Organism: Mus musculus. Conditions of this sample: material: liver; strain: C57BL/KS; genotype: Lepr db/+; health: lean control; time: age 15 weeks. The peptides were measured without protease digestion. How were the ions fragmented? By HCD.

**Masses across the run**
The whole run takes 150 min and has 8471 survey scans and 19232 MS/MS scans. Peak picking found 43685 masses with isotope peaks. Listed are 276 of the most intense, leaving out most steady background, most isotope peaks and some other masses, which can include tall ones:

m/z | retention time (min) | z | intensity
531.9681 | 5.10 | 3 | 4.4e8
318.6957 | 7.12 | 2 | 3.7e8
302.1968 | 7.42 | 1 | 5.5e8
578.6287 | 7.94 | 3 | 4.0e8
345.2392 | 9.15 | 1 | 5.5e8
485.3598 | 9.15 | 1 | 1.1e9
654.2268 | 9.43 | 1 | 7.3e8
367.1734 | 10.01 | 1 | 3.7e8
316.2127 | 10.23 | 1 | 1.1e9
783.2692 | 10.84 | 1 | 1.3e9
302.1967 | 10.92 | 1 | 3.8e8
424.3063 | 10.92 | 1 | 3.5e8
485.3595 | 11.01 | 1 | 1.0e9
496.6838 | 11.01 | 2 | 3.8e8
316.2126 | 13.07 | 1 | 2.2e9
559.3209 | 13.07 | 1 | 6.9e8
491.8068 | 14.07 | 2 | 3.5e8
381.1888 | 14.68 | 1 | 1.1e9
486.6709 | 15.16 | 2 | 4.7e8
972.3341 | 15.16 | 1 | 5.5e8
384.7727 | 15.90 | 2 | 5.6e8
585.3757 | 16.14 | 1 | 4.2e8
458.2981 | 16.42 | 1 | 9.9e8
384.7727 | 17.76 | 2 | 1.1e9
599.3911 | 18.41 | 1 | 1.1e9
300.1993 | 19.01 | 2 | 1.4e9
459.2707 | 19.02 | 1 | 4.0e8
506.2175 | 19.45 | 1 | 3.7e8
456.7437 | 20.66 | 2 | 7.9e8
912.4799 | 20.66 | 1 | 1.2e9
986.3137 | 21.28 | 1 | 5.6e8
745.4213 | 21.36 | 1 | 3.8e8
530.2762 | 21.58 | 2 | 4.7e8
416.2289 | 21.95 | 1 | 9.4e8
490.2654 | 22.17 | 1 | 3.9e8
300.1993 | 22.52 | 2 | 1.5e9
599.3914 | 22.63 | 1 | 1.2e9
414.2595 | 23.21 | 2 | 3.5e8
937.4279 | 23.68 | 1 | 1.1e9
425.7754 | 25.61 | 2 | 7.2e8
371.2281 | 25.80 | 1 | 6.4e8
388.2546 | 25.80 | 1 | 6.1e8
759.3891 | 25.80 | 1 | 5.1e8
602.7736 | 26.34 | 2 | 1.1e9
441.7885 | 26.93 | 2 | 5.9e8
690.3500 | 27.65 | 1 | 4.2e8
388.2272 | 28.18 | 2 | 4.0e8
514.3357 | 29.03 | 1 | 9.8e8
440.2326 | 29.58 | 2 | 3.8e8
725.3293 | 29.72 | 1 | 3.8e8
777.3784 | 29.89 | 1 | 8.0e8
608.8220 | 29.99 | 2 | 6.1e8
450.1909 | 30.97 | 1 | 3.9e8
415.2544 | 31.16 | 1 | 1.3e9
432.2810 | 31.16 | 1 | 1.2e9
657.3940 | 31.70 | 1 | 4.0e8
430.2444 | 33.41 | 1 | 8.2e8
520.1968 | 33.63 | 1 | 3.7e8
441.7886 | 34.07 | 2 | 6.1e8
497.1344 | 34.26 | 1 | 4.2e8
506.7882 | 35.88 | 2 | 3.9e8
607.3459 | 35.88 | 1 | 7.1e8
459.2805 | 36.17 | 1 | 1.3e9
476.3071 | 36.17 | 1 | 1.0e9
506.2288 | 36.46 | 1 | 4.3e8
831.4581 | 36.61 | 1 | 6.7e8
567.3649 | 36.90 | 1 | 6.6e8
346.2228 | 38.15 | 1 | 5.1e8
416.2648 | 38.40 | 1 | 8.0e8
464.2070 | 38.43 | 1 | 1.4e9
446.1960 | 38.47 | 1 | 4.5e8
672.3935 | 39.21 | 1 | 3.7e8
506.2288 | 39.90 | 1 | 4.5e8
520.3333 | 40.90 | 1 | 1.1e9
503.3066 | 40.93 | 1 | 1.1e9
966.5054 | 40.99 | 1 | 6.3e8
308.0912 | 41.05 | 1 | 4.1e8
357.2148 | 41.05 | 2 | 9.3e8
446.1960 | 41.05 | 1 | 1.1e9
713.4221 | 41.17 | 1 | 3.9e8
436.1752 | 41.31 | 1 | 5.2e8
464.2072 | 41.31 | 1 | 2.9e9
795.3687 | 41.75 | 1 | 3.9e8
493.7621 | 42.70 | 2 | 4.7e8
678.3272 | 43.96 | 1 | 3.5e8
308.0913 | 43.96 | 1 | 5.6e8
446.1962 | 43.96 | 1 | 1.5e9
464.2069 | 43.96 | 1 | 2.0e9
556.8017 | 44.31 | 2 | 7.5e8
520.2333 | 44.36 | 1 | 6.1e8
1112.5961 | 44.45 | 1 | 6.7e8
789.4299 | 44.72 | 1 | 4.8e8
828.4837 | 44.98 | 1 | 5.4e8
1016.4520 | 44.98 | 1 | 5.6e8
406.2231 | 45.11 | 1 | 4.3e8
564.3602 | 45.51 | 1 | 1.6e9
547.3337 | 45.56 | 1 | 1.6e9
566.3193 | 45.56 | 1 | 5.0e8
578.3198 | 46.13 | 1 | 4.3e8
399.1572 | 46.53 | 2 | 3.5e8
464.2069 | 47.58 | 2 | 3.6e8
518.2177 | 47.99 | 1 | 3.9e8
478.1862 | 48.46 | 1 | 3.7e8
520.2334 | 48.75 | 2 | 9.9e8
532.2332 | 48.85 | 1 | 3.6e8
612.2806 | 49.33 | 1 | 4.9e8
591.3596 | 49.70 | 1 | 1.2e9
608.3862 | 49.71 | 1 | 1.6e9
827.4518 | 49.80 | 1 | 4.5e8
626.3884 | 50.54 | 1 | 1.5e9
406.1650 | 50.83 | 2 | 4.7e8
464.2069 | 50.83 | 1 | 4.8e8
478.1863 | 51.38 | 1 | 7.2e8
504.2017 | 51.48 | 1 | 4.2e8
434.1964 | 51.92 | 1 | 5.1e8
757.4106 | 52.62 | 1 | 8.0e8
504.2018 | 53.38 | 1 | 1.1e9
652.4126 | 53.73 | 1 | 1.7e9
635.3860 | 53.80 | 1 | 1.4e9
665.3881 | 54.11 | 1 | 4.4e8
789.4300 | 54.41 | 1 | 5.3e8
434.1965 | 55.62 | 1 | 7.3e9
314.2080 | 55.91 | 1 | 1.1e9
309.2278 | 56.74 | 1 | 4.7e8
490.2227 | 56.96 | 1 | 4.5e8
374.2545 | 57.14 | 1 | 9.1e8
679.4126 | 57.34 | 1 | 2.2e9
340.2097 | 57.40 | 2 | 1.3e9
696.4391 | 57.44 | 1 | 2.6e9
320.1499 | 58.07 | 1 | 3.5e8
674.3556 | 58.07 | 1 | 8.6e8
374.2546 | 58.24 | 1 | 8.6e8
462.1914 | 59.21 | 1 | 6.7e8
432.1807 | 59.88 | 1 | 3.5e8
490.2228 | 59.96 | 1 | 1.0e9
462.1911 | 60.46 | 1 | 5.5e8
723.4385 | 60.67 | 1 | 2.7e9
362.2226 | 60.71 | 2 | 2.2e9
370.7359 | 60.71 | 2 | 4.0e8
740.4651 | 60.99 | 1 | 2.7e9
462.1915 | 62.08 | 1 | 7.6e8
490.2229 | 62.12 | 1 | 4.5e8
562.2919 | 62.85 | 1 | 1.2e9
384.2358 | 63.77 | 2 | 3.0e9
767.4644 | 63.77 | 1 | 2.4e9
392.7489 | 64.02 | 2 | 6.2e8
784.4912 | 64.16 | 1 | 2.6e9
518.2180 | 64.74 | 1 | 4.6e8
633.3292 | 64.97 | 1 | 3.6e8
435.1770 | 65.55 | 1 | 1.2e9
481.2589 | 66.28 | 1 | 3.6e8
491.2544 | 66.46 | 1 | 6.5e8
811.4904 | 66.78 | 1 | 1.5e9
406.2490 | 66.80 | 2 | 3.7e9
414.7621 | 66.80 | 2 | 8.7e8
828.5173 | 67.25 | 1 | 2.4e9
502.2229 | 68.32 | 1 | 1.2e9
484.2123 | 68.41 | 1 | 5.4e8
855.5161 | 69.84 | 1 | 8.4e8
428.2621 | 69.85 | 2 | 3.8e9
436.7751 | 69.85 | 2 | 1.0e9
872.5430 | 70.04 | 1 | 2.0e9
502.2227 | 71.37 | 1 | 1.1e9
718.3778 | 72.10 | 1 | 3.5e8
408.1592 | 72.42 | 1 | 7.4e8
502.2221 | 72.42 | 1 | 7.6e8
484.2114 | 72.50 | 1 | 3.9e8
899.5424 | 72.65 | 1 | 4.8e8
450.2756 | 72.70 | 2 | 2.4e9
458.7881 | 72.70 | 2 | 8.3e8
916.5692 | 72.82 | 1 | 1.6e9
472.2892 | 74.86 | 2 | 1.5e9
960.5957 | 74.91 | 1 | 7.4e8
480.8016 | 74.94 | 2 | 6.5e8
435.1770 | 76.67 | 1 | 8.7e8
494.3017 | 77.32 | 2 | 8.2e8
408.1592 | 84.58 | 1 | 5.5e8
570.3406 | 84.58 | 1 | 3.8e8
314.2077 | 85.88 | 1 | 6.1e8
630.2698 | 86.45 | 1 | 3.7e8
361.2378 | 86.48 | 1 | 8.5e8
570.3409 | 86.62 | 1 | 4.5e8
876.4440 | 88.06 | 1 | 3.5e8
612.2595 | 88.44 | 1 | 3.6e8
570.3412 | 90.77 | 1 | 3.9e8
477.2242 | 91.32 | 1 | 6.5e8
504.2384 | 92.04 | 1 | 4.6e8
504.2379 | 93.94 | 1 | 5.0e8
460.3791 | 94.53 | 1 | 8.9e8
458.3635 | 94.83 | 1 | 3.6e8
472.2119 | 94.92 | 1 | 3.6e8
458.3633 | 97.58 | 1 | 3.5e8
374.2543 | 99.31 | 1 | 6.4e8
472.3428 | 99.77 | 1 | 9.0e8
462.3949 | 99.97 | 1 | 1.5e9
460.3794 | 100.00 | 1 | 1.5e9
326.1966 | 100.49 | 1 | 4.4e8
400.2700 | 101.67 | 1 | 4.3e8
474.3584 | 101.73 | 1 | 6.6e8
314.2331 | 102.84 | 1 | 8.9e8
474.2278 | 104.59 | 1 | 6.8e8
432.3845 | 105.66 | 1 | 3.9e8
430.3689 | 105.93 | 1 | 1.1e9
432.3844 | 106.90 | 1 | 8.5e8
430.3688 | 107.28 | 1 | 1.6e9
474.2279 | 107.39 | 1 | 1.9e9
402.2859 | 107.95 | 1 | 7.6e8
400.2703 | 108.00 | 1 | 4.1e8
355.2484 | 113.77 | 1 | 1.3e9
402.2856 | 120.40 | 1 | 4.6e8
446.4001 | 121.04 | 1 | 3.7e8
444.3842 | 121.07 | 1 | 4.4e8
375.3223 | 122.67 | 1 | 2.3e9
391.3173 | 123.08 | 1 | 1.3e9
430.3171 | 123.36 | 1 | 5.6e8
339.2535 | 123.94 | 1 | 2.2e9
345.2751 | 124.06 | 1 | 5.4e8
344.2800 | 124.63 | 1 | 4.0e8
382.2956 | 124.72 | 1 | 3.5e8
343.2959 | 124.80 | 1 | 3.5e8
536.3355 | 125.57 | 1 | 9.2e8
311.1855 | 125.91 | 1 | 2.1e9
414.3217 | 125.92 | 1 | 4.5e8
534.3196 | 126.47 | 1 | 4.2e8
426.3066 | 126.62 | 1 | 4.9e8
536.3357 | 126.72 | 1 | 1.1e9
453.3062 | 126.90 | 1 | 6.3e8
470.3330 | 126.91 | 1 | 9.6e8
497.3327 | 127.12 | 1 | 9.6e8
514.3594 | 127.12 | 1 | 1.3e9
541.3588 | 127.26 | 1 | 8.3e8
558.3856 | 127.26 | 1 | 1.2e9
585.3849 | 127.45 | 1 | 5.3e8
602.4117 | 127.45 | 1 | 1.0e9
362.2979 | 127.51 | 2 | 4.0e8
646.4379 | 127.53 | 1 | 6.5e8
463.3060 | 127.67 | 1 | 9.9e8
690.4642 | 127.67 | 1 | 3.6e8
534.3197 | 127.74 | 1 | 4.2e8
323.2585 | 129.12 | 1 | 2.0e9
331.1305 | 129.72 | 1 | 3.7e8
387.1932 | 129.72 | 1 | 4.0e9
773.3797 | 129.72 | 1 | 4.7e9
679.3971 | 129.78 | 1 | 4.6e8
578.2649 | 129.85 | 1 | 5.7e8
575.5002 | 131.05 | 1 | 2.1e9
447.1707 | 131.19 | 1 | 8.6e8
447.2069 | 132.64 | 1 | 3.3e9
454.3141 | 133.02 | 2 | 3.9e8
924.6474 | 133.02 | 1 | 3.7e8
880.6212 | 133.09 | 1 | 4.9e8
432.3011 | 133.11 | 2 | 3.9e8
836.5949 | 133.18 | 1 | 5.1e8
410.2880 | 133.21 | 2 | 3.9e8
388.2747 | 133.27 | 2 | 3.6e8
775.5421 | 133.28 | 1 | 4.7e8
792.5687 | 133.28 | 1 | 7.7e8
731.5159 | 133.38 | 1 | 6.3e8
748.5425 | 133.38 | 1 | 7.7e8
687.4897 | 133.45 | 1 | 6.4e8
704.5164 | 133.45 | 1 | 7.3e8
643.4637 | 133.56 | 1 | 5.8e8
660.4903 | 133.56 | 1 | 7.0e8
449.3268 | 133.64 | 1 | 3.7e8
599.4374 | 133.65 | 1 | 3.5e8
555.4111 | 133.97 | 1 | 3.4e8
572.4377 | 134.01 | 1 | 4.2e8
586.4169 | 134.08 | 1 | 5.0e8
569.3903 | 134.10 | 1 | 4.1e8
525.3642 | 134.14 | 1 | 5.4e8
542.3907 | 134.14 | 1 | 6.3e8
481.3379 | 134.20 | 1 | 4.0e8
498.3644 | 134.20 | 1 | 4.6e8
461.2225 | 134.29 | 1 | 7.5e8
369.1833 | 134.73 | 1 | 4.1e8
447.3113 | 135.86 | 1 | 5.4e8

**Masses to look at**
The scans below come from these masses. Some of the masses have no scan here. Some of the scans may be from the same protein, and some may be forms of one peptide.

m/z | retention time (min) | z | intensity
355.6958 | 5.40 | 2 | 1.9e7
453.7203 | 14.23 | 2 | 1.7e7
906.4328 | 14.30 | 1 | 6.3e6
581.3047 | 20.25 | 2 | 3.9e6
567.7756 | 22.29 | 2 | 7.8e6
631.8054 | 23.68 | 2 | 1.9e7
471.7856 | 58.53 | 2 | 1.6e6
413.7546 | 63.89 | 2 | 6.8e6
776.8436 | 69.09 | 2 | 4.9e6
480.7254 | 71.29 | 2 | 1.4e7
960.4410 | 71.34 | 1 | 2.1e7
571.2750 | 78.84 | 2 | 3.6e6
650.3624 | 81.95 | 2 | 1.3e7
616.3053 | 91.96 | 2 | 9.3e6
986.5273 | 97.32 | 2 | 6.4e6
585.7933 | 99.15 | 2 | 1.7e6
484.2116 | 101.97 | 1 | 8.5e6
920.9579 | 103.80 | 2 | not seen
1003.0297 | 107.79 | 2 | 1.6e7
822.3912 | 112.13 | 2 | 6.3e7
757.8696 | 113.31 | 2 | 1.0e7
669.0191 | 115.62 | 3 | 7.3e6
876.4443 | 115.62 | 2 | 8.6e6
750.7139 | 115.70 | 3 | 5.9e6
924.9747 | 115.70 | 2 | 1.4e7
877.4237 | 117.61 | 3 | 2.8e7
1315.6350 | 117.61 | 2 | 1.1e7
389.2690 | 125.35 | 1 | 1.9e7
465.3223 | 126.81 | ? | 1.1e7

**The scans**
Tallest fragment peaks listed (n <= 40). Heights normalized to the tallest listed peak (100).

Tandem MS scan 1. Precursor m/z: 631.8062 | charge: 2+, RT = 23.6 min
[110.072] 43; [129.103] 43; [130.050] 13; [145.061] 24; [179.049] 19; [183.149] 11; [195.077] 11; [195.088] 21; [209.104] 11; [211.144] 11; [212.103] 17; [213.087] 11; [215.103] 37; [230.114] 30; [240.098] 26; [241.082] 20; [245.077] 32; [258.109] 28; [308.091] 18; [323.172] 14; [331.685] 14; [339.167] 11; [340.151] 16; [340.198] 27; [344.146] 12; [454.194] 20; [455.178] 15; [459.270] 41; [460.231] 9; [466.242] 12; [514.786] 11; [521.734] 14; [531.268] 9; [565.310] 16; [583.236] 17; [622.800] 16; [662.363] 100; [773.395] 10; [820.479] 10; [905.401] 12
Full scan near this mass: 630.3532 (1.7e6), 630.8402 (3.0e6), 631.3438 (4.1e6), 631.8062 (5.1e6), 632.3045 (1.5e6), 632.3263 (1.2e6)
Candidate peptides:
* QEVDEPPQHAL (confidence 90%)
Source protein: Phosphatidylethanolamine-binding protein 1 (Pebp1, P70296)
Fragment matches: H immonium 110.072, int HA 209.104, int VD 215.103, a(2) 230.114, b(2)-H2O 240.098, b(2)-NH3 241.082, int DE 245.077, b(2) 258.109, y(6)-NH3++ 323.172, y(6)++ 331.685, b(3)-H2O 339.167, b(3)-NH3 340.151, y(3) 340.198, int EVD 344.146, b(4)-H2O 454.194, b(4)-NH3 455.178, int PPQH 460.231, b(9)-H2O++ 521.734, int PPQHA 531.268, y(5) 565.310, b(5)-H2O 583.236, precursor-H2O++ 622.800, y(6) 662.363, y(7)-H2O 773.395, b(8)-H2O 905.401

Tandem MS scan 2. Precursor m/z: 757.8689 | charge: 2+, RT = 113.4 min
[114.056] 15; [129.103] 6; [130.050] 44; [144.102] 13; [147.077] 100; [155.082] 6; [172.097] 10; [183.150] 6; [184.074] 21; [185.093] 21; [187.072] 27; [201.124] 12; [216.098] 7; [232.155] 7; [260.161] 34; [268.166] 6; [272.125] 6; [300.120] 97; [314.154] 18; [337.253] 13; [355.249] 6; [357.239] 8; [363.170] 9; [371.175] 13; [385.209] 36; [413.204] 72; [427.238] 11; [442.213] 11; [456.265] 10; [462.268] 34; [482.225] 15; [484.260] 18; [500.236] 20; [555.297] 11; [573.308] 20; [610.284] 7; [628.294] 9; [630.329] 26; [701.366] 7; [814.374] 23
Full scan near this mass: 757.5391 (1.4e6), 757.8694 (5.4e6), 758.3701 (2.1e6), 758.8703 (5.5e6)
Candidate peptides:
* [Acetyl]-AADISQWAGPLCLQ (confidence 99%)
Source protein: Phosphatidylethanolamine-binding protein 1 (Pebp1, P70296)
Fragment matches: b(1) 114.056, y(1)-NH3 130.050, y(1) 147.077, int GP 155.082, b(2) 185.093, int AD 187.072, int IS 201.124, int SQ 216.098, y(2) 260.161, int GPL 268.166, a(3) 272.125, b(3) 300.120, int PLC 314.154, y(3) 363.170, int GPLC 371.175, a(4) 385.209, b(4) 413.204, int PLCL 427.238, b(5)-H2O 482.225, b(5) 500.236, y(5) 573.308, b(6)-H2O 610.284, b(6) 628.294, y(6) 630.329, y(7) 701.366, b(7) 814.374

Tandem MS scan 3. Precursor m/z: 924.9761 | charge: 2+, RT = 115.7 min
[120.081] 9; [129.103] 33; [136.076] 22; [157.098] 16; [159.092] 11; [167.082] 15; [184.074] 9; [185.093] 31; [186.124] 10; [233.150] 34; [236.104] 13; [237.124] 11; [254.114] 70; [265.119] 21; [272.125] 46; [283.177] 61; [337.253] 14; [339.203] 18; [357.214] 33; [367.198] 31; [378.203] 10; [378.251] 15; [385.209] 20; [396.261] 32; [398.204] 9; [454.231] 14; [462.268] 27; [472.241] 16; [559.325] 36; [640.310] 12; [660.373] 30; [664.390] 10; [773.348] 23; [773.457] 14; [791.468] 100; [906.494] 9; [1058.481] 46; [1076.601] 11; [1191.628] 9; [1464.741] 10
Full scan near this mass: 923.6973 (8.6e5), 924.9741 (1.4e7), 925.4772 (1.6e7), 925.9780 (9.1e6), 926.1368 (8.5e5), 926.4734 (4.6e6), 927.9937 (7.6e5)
Candidate peptides:
* PSSISWDGLDPGKLYTL (confidence 99%)
Source protein: Phosphatidylethanolamine-binding protein 1 (Pebp1, P70296)
Fragment matches: Y immonium 136.076, a(2) 157.098, W immonium 159.092, b(2)-H2O 167.082, b(2) 185.093, int GK 186.124, y(2) 233.150, int YT-CO 237.124, b(3)-H2O 254.114, int YT 265.119, b(3) 272.125, int PGK 283.177, a(4) 357.214, b(4)-H2O 367.198, y(3)-H2O 378.203, b(4) 385.209, int PGKL 396.261, int DPGK 398.204, b(5)-H2O 454.231, b(5) 472.241, int PGKLY 559.325, b(6)-H2O 640.310, int PGKLYT 660.373, b(7) 773.348, y(7)-H2O 773.457, y(7) 791.468, y(8) 906.494, b(10) 1058.481, y(10) 1076.601, y(11) 1191.628, y(13) 1464.741

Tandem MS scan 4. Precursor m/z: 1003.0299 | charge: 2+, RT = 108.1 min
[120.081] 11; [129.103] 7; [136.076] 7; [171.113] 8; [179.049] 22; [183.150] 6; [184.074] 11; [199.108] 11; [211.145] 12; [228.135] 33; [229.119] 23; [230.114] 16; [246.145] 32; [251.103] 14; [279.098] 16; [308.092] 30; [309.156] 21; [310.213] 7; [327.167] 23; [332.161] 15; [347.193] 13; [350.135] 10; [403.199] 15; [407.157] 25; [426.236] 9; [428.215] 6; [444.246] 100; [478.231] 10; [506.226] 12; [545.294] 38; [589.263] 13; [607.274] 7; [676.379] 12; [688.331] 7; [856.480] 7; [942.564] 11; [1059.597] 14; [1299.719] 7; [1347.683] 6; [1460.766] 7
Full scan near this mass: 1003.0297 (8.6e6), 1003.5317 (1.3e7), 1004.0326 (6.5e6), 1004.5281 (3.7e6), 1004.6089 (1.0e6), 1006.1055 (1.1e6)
Candidate peptides:
* DYAGVTVDELGKVLTPTQV (confidence 99%)
Source protein: Phosphatidylethanolamine-binding protein 1 (Pebp1, P70296)
Fragment matches: Y immonium 136.076, int LG 171.113, int TP 199.108, y(2)-H2O 228.135, y(2)-NH3 229.119, int TQ 230.114, y(2) 246.145, a(2) 251.103, b(2) 279.098, int PTQ-H2O 309.156, int PTQ 327.167, y(3) 347.193, b(3) 350.135, b(4) 407.157, y(4)-H2O 426.236, int TPTQ 428.215, y(4) 444.246, a(5) 478.231, b(5) 506.226, y(5) 545.294, b(6)-H2O 589.263, b(6) 607.274, b(7)-H2O 688.331, y(9) 942.564, y(12) 1299.719, b(13) 1347.683, b(14) 1460.766

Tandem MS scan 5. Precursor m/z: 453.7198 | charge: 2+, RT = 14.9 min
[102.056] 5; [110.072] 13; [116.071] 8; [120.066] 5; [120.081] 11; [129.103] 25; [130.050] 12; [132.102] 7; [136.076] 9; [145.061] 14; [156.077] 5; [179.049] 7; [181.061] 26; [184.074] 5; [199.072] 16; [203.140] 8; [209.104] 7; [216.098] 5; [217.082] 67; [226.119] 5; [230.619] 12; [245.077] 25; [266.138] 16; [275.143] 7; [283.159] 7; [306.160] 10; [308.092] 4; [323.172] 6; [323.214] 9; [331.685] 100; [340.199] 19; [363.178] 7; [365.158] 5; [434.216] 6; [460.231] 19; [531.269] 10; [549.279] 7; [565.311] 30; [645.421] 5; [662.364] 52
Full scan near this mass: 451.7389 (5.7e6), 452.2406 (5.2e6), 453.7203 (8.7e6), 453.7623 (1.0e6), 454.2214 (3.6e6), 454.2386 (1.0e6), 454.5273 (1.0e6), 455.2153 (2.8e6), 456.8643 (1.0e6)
Relative to scan 1, this peptide measures about 356.17 Da lighter. The peaks in common include scan 1's y(3), y(5), y(6) and y(6)++.
Candidate peptides:
* DEPPQHAL (confidence 95%)
Source protein: Phosphatidylethanolamine-binding protein 1 (Pebp1, P70296)
Fragment matches: E immonium 102.056, H immonium 110.072, y(1) 132.102, y(2) 203.140, int HA 209.104, a(2) 217.082, y(4)-NH3++ 226.119, b(2) 245.077, y(5)++ 283.159, y(6)-NH3++ 323.172, y(6)++ 331.685, y(3) 340.199, int PQH 363.178, int PQHA 434.216, int PPQH 460.231, int PPQHA 531.269, y(5) 565.311, y(6) 662.364

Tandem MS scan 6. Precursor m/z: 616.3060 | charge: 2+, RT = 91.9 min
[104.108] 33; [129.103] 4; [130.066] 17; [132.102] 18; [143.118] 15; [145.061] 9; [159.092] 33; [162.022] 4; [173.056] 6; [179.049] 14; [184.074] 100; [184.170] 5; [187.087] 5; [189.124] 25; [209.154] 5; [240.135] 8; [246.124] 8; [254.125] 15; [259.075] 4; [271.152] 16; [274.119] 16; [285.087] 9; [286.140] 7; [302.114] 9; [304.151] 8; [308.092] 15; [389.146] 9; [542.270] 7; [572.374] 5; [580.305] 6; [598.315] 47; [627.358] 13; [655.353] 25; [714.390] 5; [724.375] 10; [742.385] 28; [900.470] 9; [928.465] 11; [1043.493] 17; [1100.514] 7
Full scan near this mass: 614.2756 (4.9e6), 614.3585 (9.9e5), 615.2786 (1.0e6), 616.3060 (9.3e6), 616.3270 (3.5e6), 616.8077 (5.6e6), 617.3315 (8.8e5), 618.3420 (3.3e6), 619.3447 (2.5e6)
Candidate peptides:
* NRPSSISWDGL (confidence 99%)
Source protein: Phosphatidylethanolamine-binding protein 1 (Pebp1, P70296)
Fragment matches: y(1) 132.102, W immonium 159.092, y(2) 189.124, b(2)-NH3 254.125, b(2) 271.152, y(3)-H2O 286.140, y(3) 304.151, int SWD 389.146, b(5) 542.270, a(6) 627.358, b(6) 655.353, a(7) 714.390, b(7)-H2O 724.375, b(7) 742.385, a(8) 900.470, b(8) 928.465, b(9) 1043.493, b(10) 1100.514

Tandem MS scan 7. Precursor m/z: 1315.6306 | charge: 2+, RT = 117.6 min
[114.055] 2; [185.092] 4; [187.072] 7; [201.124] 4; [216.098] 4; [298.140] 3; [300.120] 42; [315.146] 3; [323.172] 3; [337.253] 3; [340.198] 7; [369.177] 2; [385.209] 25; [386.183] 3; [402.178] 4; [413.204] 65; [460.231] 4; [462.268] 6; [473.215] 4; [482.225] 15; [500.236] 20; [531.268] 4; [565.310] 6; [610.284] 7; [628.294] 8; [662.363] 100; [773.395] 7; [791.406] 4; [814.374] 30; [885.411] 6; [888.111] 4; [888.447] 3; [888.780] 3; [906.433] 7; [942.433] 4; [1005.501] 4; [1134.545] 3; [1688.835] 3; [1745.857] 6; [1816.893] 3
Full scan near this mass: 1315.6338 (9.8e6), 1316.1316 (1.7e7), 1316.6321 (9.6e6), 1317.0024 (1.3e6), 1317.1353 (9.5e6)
Against scan 2, the neutral mass is about 1115.52 Da heavier. Recurring here: scan 2's b(1), b(2), b(3), b(4), b(5), b(6) and b(7). Shifted by that mass: that scan's y(5) to 1688.835 (y(15) here), y(6) to 1745.857 (y(16) here), y(7) to 1816.893 (y(17) here).
Candidate peptides:
* [Acetyl]-AADISQWAGPLCLQEVDEPPQHAL (confidence 99%)
Source protein: Phosphatidylethanolamine-binding protein 1 (Pebp1, P70296)
Fragment matches: b(1) 114.055, b(2) 185.092, int AD 187.072, int IS 201.124, int SQ 216.098, b(3) 300.120, int QW 315.146, int PPQ 323.172, y(3) 340.198, a(4) 385.209, int QWA 386.183, int SQW 402.178, b(4) 413.204, int PPQH 460.231, int SQWA 473.215, b(5)-H2O 482.225, b(5) 500.236, int PPQHA 531.268, y(5) 565.310, b(6)-H2O 610.284, b(6) 628.294, y(6) 662.363, y(7)-H2O 773.395, y(7) 791.406, b(7) 814.374, b(8) 885.411, y(8) 906.433, b(9) 942.433, y(9) 1005.501, y(10) 1134.545, y(15) 1688.835, y(16) 1745.857, y(17) 1816.893

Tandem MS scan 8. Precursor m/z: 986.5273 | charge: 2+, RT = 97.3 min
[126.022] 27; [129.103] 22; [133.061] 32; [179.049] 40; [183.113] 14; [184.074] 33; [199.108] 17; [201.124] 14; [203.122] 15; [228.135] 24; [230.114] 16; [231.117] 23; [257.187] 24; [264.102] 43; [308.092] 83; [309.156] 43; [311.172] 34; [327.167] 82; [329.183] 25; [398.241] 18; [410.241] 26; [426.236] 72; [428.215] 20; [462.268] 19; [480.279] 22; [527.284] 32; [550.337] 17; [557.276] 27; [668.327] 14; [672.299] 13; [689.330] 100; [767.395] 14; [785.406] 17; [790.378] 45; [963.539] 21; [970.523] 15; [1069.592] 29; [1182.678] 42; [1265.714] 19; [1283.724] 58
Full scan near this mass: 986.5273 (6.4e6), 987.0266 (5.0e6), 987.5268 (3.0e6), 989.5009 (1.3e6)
Candidate peptides:
* AGVTVDELGKVLTPTQVMN (confidence 99%)
Source protein: Phosphatidylethanolamine-binding protein 1 (Pebp1, P70296)
Fragment matches: y(1) 133.061, int VT-H2O 183.113, int TP 199.108, int VT 201.124, int VM-CO 203.122, b(3) 228.135, int TQ 230.114, int VM 231.117, y(2) 264.102, int PTQ-H2O 309.156, b(4)-H2O 311.172, int PTQ 327.167, b(4) 329.183, b(5)-H2O 410.241, int PTQV 426.236, int TPTQ 428.215, int PTQVM 557.276, y(6)-NH3 672.299, y(6) 689.330, b(8)-H2O 767.395, b(8) 785.406, y(7) 790.378, b(10) 970.523, b(11) 1069.592, b(12) 1182.678, b(13)-H2O 1265.714, b(13) 1283.724

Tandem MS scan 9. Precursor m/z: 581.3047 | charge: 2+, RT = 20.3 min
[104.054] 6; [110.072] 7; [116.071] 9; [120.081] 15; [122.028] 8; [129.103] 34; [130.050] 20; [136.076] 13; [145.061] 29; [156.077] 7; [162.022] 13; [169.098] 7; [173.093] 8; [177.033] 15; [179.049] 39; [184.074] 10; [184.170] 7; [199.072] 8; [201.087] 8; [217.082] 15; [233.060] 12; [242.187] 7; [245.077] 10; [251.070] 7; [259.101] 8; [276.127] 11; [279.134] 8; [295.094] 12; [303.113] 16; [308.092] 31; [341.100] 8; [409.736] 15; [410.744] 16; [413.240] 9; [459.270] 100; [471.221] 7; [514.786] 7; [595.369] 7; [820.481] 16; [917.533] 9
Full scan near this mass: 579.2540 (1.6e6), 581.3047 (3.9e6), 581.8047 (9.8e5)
Compared with scan 5, the neutral mass is about 255.17 Da heavier. The peaks in common include scan 5's b(2). Shifted by that mass, divided by the ion's charge: scan 5's y(3) to 595.369 (y(5) here), y(5) to 820.481 (y(7) here), y(5)++ to 410.744 (y(7)++ here), y(6) to 917.533 (y(8) here), y(6)++ to 459.270 (y(8)++ here).
Candidate peptides:
* DEPPQHALRV (confidence 80%)
Source protein: Phosphatidylethanolamine-binding protein 1 (Pebp1, P70296), if the peptide is right
Fragment matches: H immonium 110.072, a(2) 217.082, b(2) 245.077, y(7)++ 410.744, y(8)++ 459.270, y(9)-H2O++ 514.786, y(5) 595.369, y(7) 820.481, y(8) 917.533

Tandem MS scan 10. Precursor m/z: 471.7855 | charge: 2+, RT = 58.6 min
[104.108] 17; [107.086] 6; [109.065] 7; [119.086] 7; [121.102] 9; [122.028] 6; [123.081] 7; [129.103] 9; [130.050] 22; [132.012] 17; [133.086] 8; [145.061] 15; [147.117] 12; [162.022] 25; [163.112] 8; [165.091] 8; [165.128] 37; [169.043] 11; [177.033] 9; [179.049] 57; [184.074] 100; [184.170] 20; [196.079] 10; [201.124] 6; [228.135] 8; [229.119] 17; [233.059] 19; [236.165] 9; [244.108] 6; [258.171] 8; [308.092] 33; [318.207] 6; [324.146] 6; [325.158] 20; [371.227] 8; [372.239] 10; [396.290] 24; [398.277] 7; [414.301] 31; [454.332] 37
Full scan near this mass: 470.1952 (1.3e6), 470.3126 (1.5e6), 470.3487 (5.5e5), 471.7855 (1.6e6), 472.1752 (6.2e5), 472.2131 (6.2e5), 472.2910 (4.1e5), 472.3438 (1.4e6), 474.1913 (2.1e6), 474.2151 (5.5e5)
Candidate peptides:
* GKVLTPTQV (confidence 60%)
Source protein: Phosphatidylethanolamine-binding protein 1 (Pebp1, P70296), if the peptide is right
Fragment matches: y(2)-H2O 228.135, y(2)-NH3 229.119, b(4) 398.277

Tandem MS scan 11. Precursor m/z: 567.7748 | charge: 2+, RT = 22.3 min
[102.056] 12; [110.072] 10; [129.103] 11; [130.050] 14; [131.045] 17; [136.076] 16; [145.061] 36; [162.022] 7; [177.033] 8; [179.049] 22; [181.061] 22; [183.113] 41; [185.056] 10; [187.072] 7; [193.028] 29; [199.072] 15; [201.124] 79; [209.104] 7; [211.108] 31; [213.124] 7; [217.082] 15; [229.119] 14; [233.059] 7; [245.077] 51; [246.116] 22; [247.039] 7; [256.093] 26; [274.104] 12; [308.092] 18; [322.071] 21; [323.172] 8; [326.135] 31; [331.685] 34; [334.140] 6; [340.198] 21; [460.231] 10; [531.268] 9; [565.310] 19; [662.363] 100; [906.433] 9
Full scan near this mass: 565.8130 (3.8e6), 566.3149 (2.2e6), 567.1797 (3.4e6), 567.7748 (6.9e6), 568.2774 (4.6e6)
Against scan 1, the neutral mass is about 128.06 Da lighter. The peaks in common include that scan's y(3), y(5), y(6) and y(6)++.
Candidate peptides:
* EVDEPPQHAL (confidence 90%)
Source protein: Phosphatidylethanolamine-binding protein 1 (Pebp1, P70296)
Fragment matches: a(1) 102.056, H immonium 110.072, a(2) 201.124, int HA 209.104, b(2)-H2O 211.108, int DE-CO 217.082, b(2) 229.119, int DE 245.077, y(6)-NH3++ 323.172, b(3)-H2O 326.135, y(6)++ 331.685, y(3) 340.198, int PPQH 460.231, int PPQHA 531.268, y(5) 565.310, y(6) 662.363, y(8) 906.433

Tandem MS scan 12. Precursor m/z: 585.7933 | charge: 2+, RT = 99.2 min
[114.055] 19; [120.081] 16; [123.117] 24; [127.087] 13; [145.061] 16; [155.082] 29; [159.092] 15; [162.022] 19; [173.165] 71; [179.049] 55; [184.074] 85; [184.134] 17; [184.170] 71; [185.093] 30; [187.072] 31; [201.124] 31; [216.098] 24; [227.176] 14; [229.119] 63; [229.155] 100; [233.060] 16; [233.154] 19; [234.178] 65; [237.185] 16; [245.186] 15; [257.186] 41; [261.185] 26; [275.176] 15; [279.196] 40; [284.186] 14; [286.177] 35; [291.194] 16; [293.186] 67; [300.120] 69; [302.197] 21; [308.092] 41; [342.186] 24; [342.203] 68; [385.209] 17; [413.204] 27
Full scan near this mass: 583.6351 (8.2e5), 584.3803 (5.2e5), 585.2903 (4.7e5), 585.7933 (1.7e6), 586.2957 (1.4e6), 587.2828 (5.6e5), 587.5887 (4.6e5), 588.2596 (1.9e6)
Compared with scan 2, this peptide measures about 344.15 Da lighter. Shared peaks include scan 2's b(1), b(2), b(3) and b(4). Shifted by that mass: scan 2's y(5) to 229.155 (y(2) here), y(6) to 286.177 (y(3) here).
Candidate peptides:
* [Acetyl]-AADISQWAGPL (confidence 99%)
Source protein: Phosphatidylethanolamine-binding protein 1 (Pebp1, P70296)
Fragment matches: b(1) 114.055, W immonium 159.092, b(2) 185.093, y(2) 229.155, y(3) 286.177, b(3) 300.120, a(4) 385.209, b(4) 413.204

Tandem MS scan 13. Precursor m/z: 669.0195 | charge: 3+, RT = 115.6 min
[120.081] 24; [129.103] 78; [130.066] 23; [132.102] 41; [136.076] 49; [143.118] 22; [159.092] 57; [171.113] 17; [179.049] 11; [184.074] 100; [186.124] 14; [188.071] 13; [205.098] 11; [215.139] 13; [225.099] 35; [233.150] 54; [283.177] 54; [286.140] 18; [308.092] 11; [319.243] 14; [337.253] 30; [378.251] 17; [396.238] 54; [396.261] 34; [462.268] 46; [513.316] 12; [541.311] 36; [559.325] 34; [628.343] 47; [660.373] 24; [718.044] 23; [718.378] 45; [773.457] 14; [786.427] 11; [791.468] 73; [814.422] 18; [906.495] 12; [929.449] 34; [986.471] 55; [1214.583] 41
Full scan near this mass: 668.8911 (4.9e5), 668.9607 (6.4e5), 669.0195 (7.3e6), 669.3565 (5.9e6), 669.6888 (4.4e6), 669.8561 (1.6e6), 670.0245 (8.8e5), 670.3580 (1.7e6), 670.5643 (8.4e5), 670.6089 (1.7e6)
Against scan 3, the neutral mass is about 156.10 Da heavier. Recurring here: scan 3's y(2), y(7) and y(8). Shifted by that mass: scan 3's b(4) to 541.311 (b(5) here), b(5) to 628.343 (b(6) here), b(7) to 929.449 (b(8) here), b(10) to 1214.583 (b(11) here).
Candidate peptides:
* RPSSISWDGLDPGKLYTL (confidence 99%)
Source protein: Phosphatidylethanolamine-binding protein 1 (Pebp1, P70296)
Fragment matches: y(1) 132.102, Y immonium 136.076, int GL-CO 143.118, W immonium 159.092, int GL 171.113, int GK 186.124, y(2)-H2O 215.139, y(2) 233.150, int PGK 283.177, int DGL 286.140, y(7)++ 396.238, int PGKL 396.261, a(5) 513.316, b(5) 541.311, int PGKLY 559.325, b(6) 628.343, int PGKLYT 660.373, y(7)-H2O 773.457, a(7) 786.427, y(7) 791.468, b(7) 814.422, y(8) 906.495, b(8) 929.449, b(9) 986.471, b(11) 1214.583

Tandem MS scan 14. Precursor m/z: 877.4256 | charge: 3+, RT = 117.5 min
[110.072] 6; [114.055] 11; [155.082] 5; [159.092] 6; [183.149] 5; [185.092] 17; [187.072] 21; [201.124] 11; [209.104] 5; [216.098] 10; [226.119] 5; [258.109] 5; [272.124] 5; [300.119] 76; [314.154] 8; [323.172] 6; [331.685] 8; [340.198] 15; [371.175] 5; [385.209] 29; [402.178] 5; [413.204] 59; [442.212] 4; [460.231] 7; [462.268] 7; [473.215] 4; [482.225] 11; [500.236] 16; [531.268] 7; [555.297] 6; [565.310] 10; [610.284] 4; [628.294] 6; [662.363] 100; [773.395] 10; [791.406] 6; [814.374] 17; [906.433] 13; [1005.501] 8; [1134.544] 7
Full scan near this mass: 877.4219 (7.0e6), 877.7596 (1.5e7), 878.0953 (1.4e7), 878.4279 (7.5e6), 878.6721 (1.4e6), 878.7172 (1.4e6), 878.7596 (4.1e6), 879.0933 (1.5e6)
Same neutral mass as scan 7, in a different charge state and at about the same time. The peaks in common include scan 7's b(7), y(3), y(5), y(6), y(7), y(8), y(9) and y(10).
Candidate peptides:
* [Acetyl]-AADISQWAGPLCLQEVDEPPQHAL (confidence 99%)
Source protein: Phosphatidylethanolamine-binding protein 1 (Pebp1, P70296)
Fragment matches: H immonium 110.072, b(1) 114.055, int GP 155.082, W immonium 159.092, b(2) 185.092, int AD 187.072, int IS 201.124, int HA 209.104, int SQ 216.098, y(4)-NH3++ 226.119, int QE 258.109, a(3) 272.124, b(3) 300.119, int PLC 314.154, y(6)-NH3++ 323.172, y(6)++ 331.685, y(3) 340.198, int GPLC 371.175, a(4) 385.209, int SQW 402.178, b(4) 413.204, int PPQH 460.231, int SQWA 473.215, b(5)-H2O 482.225, b(5) 500.236, int PPQHA 531.268, int PLCLQ 555.297, y(5) 565.310, b(6)-H2O 610.284, b(6) 628.294, y(6) 662.363, y(7)-H2O 773.395, y(7) 791.406, b(7) 814.374, y(8) 906.433, y(9) 1005.501, y(10) 1134.544

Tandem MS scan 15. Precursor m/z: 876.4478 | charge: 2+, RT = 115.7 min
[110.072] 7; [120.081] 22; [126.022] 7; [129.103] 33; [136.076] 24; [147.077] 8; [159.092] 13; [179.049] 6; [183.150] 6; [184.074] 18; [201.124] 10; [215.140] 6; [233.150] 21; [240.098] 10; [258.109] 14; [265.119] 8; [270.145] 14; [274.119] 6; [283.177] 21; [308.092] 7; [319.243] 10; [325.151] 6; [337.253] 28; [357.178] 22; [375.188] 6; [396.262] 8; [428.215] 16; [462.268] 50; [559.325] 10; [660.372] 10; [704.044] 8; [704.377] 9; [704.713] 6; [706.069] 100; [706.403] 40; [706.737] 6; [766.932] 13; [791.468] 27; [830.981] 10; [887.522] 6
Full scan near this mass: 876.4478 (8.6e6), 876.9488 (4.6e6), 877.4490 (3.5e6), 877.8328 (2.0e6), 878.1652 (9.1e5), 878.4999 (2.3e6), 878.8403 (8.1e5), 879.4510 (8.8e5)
Against scan 3, the neutral mass is about 97.06 Da lighter. The peaks in common include that scan's y(2) and y(7). Moved by the same mass: that scan's b(5) to 375.188 (b(4) here).
Candidate peptides:
* SSISWDGLDPGKLYTL (confidence 60%)
Source protein: Phosphatidylethanolamine-binding protein 1 (Pebp1, P70296), if the peptide is right
Fragment matches: Y immonium 136.076, a(2) 147.077, W immonium 159.092, y(2)-H2O 215.140, y(2) 233.150, b(3)-H2O 270.145, int PGK 283.177, b(4)-H2O 357.178, b(4) 375.188, int PGKL 396.262, int GKLY 462.268, int PGKLY 559.325, int PGKLYT 660.372, y(7) 791.468

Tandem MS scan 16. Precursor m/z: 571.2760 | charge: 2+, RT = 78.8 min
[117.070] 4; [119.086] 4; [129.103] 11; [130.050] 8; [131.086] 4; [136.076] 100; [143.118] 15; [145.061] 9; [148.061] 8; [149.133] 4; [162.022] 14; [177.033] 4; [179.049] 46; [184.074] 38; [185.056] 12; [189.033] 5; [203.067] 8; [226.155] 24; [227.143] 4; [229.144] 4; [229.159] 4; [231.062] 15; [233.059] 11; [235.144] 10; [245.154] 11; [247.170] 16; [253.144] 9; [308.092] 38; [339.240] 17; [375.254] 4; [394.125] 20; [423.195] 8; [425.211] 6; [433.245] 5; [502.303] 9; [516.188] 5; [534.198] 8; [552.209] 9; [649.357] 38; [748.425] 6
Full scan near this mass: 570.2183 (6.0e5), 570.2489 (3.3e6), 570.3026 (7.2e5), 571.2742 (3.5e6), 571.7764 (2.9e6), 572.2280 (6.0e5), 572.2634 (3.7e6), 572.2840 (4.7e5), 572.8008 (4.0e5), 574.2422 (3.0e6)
Candidate peptides:
* DDYVPKLYE (confidence 85%)
Source protein: Phosphatidylethanolamine-binding protein 1 (Pebp1, P70296)
Fragment matches: y(1)-H2O 130.050, Y immonium 136.076, y(1) 148.061, a(2) 203.067, b(2) 231.062, int PKL 339.240, b(3) 394.125, int PKLY 502.303, y(5) 649.357, y(6) 748.425

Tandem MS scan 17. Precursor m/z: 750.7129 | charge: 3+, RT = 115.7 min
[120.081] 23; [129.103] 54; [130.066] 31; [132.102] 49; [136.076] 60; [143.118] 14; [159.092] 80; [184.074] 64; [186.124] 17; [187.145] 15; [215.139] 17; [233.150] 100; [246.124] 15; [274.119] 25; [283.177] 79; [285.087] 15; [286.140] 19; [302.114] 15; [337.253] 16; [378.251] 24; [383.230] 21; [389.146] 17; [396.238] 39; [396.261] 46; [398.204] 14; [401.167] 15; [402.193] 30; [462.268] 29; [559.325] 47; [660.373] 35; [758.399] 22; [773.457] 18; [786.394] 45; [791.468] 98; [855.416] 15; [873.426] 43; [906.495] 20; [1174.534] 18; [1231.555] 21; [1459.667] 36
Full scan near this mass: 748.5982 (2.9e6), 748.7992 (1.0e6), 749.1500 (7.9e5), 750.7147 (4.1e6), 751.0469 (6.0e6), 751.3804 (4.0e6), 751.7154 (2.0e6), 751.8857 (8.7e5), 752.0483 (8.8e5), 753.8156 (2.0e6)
Compared with scan 13, the neutral mass is about 245.08 Da heavier. Recurring here: scan 13's y(1), y(2), y(7), y(7)++ and y(8). Shifted by that mass: scan 13's b(5) to 786.394 (b(7) here), b(6) to 873.426 (b(8) here), b(8) to 1174.534 (b(10) here), b(9) to 1231.555 (b(11) here), b(11) to 1459.667 (b(13) here).
Candidate peptides:
* MNRPSSISWDGLDPGKLYTL (confidence 90%)
Source protein: Phosphatidylethanolamine-binding protein 1 (Pebp1, P70296)
Fragment matches: y(1) 132.102, Y immonium 136.076, W immonium 159.092, int GK 186.124, y(2)-H2O 215.139, y(2) 233.150, int SW-CO 246.124, int SW 274.119, int PGK 283.177, int DGL 286.140, int WD 302.114, int SWD 389.146, y(7)++ 396.238, int PGKL 396.261, int DPGK 398.204, int DGLD 401.167, b(3) 402.193, int PGKLY 559.325, int PGKLYT 660.373, a(7) 758.399, y(7)-H2O 773.457, b(7) 786.394, y(7) 791.468, b(8)-H2O 855.416, b(8) 873.426, y(8) 906.495, b(10) 1174.534, b(11) 1231.555, b(13) 1459.667

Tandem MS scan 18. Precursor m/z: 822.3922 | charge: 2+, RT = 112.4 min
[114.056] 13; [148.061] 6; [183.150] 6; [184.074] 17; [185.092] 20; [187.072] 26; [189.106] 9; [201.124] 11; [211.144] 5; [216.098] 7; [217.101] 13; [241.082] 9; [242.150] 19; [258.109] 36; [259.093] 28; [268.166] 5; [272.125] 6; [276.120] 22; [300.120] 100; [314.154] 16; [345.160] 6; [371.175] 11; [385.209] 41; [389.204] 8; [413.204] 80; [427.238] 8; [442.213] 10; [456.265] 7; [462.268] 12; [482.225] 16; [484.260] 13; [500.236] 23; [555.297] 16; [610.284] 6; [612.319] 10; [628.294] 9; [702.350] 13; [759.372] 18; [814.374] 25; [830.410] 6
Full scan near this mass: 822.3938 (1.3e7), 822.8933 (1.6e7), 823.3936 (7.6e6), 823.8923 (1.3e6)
Relative to scan 2, the neutral mass is about 129.05 Da heavier. Recurring here: scan 2's b(1), b(2), b(3), b(4), b(5), b(6) and b(7). Moved by the same mass: that scan's y(1) to 276.120 (y(2) here), y(2) to 389.204 (y(3) here), y(5) to 702.350 (y(6) here), y(6) to 759.372 (y(7) here), y(7) to 830.410 (y(8) here).
Candidate peptides:
* [Acetyl]-AADISQWAGPLCLQE (confidence 99%)
Source protein: Phosphatidylethanolamine-binding protein 1 (Pebp1, P70296)
Fragment matches: b(1) 114.056, y(1) 148.061, int PL-CO 183.150, b(2) 185.092, int AD 187.072, int LC-CO 189.106, int IS 201.124, int PL 211.144, int SQ 216.098, int LC 217.101, int LQ 242.150, y(2)-H2O 258.109, y(2)-NH3 259.093, int GPL 268.166, a(3) 272.125, y(2) 276.120, b(3) 300.120, int PLC 314.154, int CLQ 345.160, int GPLC 371.175, a(4) 385.209, y(3) 389.204, b(4) 413.204, int PLCL 427.238, b(5)-H2O 482.225, b(5) 500.236, int PLCLQ 555.297, b(6)-H2O 610.284, b(6) 628.294, y(6) 702.350, y(7) 759.372, b(7) 814.374, y(8) 830.410

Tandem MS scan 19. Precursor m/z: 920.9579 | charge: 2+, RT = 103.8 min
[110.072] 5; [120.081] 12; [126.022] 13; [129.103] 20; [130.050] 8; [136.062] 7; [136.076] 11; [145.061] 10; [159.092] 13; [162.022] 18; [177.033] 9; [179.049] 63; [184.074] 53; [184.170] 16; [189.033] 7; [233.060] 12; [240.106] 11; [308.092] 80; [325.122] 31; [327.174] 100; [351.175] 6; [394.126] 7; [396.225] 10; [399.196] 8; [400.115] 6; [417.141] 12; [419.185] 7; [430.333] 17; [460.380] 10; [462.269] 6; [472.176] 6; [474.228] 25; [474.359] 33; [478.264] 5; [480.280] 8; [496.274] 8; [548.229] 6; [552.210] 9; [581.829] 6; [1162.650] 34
Candidate peptides:
* WDDYVPKLYEQLSGK (confidence 60%)
Source protein: Phosphatidylethanolamine-binding protein 1 (Pebp1, P70296), if the peptide is right
Fragment matches: y(1)-H2O 129.103, Y immonium 136.076, W immonium 159.092, b(3) 417.141, y(10)++ 581.829, y(10) 1162.650

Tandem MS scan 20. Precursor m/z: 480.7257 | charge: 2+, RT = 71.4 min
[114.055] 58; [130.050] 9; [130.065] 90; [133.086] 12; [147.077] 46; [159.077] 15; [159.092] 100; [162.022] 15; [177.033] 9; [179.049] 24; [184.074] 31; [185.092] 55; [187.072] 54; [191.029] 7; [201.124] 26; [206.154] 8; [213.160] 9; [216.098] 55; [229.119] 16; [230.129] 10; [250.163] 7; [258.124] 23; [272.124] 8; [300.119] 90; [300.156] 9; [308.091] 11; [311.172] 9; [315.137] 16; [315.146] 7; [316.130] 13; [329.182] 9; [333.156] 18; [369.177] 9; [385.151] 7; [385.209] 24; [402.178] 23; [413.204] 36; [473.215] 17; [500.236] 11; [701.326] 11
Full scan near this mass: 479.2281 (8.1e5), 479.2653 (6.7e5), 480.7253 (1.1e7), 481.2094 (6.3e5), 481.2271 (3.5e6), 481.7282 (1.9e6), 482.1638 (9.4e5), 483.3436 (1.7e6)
Relative to scan 12, this peptide measures about 210.14 Da lighter. Shared peaks include scan 12's b(1), b(2), b(3) and b(4).
Candidate peptides:
* [Acetyl]-AADISQWAG (confidence 98%)
Source protein: Phosphatidylethanolamine-binding protein 1 (Pebp1, P70296)
Fragment matches: b(1) 114.055, y(2) 147.077, int AD-CO 159.077, W immonium 159.092, b(2) 185.092, int AD 187.072, int IS 201.124, int SQ 216.098, int DI 229.119, int WA-CO 230.129, int WA 258.124, a(3) 272.124, b(3) 300.119, int ADI 300.156, int ISQ-H2O 311.172, y(3)-H2O 315.146, int ISQ 329.182, y(3) 333.156, a(4) 385.209, int SQW 402.178, b(4) 413.204, int SQWA 473.215, b(5) 500.236

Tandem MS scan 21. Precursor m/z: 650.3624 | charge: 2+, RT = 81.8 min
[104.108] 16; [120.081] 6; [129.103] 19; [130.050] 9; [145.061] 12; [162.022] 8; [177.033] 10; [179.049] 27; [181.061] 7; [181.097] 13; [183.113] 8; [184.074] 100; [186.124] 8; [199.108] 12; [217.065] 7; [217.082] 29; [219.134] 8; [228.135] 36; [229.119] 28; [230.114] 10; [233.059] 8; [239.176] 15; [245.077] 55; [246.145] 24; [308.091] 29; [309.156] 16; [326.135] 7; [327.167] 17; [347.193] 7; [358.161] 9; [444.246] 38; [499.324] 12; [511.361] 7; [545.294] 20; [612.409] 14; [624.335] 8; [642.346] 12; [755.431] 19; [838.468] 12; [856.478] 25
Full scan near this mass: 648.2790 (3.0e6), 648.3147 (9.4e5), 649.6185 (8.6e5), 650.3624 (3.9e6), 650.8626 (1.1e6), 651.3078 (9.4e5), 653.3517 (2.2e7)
Relative to scan 4, this peptide measures about 705.34 Da lighter. Recurring here: scan 4's y(2), y(3), y(4) and y(5). Moved by the same mass: that scan's b(13) to 642.346 (b(6) here), b(14) to 755.431 (b(7) here).
Candidate peptides:
* DELGKVLTPTQV (confidence 99%)
Source protein: Phosphatidylethanolamine-binding protein 1 (Pebp1, P70296)
Fragment matches: a(2) 217.082, y(2)-H2O 228.135, y(2)-NH3 229.119, b(2) 245.077, y(2) 246.145, int PTQ-H2O 309.156, int PTQ 327.167, y(3) 347.193, b(3) 358.161, y(4) 444.246, y(5) 545.294, b(6)-H2O 624.335, b(6) 642.346, b(7) 755.431, b(8)-H2O 838.468, b(8) 856.478

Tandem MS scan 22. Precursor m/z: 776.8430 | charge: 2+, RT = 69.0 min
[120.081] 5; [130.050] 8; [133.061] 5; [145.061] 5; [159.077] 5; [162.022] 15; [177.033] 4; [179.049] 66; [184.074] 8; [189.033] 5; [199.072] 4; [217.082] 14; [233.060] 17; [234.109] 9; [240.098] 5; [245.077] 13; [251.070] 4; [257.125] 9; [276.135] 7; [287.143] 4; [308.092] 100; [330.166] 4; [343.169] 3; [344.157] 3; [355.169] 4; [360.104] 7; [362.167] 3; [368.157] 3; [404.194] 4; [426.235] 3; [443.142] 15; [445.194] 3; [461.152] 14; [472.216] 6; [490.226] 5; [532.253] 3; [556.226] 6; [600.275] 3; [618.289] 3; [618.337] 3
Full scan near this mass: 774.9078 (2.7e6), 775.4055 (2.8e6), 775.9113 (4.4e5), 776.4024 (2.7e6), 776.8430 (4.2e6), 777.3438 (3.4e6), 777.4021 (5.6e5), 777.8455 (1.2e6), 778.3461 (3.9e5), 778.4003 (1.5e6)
Candidate peptides:
* DEDTIDVFQQQTGG (confidence 99%)
Source protein: Small ubiquitin-related modifier 2 (Sumo2, P61957) (or a close relative)
Fragment matches: F immonium 120.081, y(2) 133.061, a(2) 217.082, y(3) 234.109, b(2) 245.077, int DTI 330.166, y(4)-H2O 344.157, b(3) 360.104, y(4) 362.167, int FQQ 404.194, b(4)-H2O 443.142, int DTID 445.194, b(4) 461.152, y(5)-H2O 472.216, y(5) 490.226, int FQQQ 532.253, b(5)-H2O 556.226, y(6)-H2O 600.275, y(6) 618.289

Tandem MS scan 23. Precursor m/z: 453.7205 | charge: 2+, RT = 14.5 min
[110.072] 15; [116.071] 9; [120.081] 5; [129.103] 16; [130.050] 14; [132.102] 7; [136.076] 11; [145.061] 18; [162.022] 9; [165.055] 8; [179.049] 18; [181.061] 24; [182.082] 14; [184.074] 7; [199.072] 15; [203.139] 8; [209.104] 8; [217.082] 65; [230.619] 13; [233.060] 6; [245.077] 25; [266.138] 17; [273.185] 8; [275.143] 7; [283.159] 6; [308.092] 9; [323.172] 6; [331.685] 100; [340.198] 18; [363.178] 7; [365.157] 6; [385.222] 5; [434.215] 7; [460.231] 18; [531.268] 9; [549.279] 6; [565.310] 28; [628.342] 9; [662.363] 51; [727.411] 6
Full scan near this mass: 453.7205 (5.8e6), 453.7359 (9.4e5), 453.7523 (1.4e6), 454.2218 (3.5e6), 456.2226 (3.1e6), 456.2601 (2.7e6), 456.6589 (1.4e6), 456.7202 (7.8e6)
Same precursor as scan 5 and at about the same time. Recurring here: that scan's b(2), y(1), y(2), y(3), y(5), y(5)++, y(6) and y(6)++.
Candidate peptides:
* DEPPQHAL (confidence 95%)
Source protein: Phosphatidylethanolamine-binding protein 1 (Pebp1, P70296)
Fragment matches: H immonium 110.072, y(1) 132.102, y(2) 203.139, int HA 209.104, a(2) 217.082, b(2) 245.077, y(5)++ 283.159, y(6)-NH3++ 323.172, y(6)++ 331.685, y(3) 340.198, int PQH 363.178, int PQHA 434.215, int PPQH 460.231, int PPQHA 531.268, y(5) 565.310, y(6) 662.363

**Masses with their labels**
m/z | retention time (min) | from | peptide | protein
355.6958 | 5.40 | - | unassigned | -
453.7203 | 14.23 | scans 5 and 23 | DEPPQHAL | Pebp1
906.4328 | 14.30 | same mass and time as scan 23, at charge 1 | DEPPQHAL | Pebp1
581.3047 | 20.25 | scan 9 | DEPPQHALRV (uncertain) | Pebp1, if the peptide is right
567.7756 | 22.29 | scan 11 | EVDEPPQHAL | Pebp1
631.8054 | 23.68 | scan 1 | QEVDEPPQHAL | Pebp1
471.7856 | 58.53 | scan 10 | GKVLTPTQV (uncertain) | Pebp1, if the peptide is right
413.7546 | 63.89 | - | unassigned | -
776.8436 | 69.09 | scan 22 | DEDTIDVFQQQTGG | Sumo2 (or a close relative)
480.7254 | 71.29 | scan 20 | [Acetyl]-AADISQWAG | Pebp1
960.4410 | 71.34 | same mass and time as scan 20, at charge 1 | [Acetyl]-AADISQWAG | Pebp1
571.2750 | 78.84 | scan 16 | DDYVPKLYE | Pebp1
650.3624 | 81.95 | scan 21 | DELGKVLTPTQV | Pebp1
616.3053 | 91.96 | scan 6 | NRPSSISWDGL | Pebp1
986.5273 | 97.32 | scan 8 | AGVTVDELGKVLTPTQVMN | Pebp1
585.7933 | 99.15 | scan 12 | [Acetyl]-AADISQWAGPL | Pebp1
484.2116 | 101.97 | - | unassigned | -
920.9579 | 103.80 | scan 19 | WDDYVPKLYEQLSGK (uncertain) | Pebp1, if the peptide is right
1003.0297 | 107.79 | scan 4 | DYAGVTVDELGKVLTPTQV | Pebp1
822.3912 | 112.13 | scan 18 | [Acetyl]-AADISQWAGPLCLQE | Pebp1
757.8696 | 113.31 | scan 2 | [Acetyl]-AADISQWAGPLCLQ | Pebp1
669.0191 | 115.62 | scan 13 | RPSSISWDGLDPGKLYTL | Pebp1
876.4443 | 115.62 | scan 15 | SSISWDGLDPGKLYTL (uncertain) | Pebp1, if the peptide is right
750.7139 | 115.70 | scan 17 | MNRPSSISWDGLDPGKLYTL | Pebp1
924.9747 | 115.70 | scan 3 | PSSISWDGLDPGKLYTL | Pebp1
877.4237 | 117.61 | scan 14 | [Acetyl]-AADISQWAGPLCLQEVDEPPQHAL | Pebp1
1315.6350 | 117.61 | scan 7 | [Acetyl]-AADISQWAGPLCLQEVDEPPQHAL | Pebp1
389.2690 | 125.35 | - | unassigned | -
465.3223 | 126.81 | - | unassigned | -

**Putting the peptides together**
- Scans 1, 2, 3, 4, 5, 6, 7, 8, 11, 12, 13, 14, 16, 17, 18, 20, 21 and 23: 16 peptides of Phosphatidylethanolamine-binding protein 1 (Pebp1, P70296). These scans cover residues 2-25, 28-66 and 174-182 of its 187 residues. Scans 9, 10, 15 and 19 may belong here too.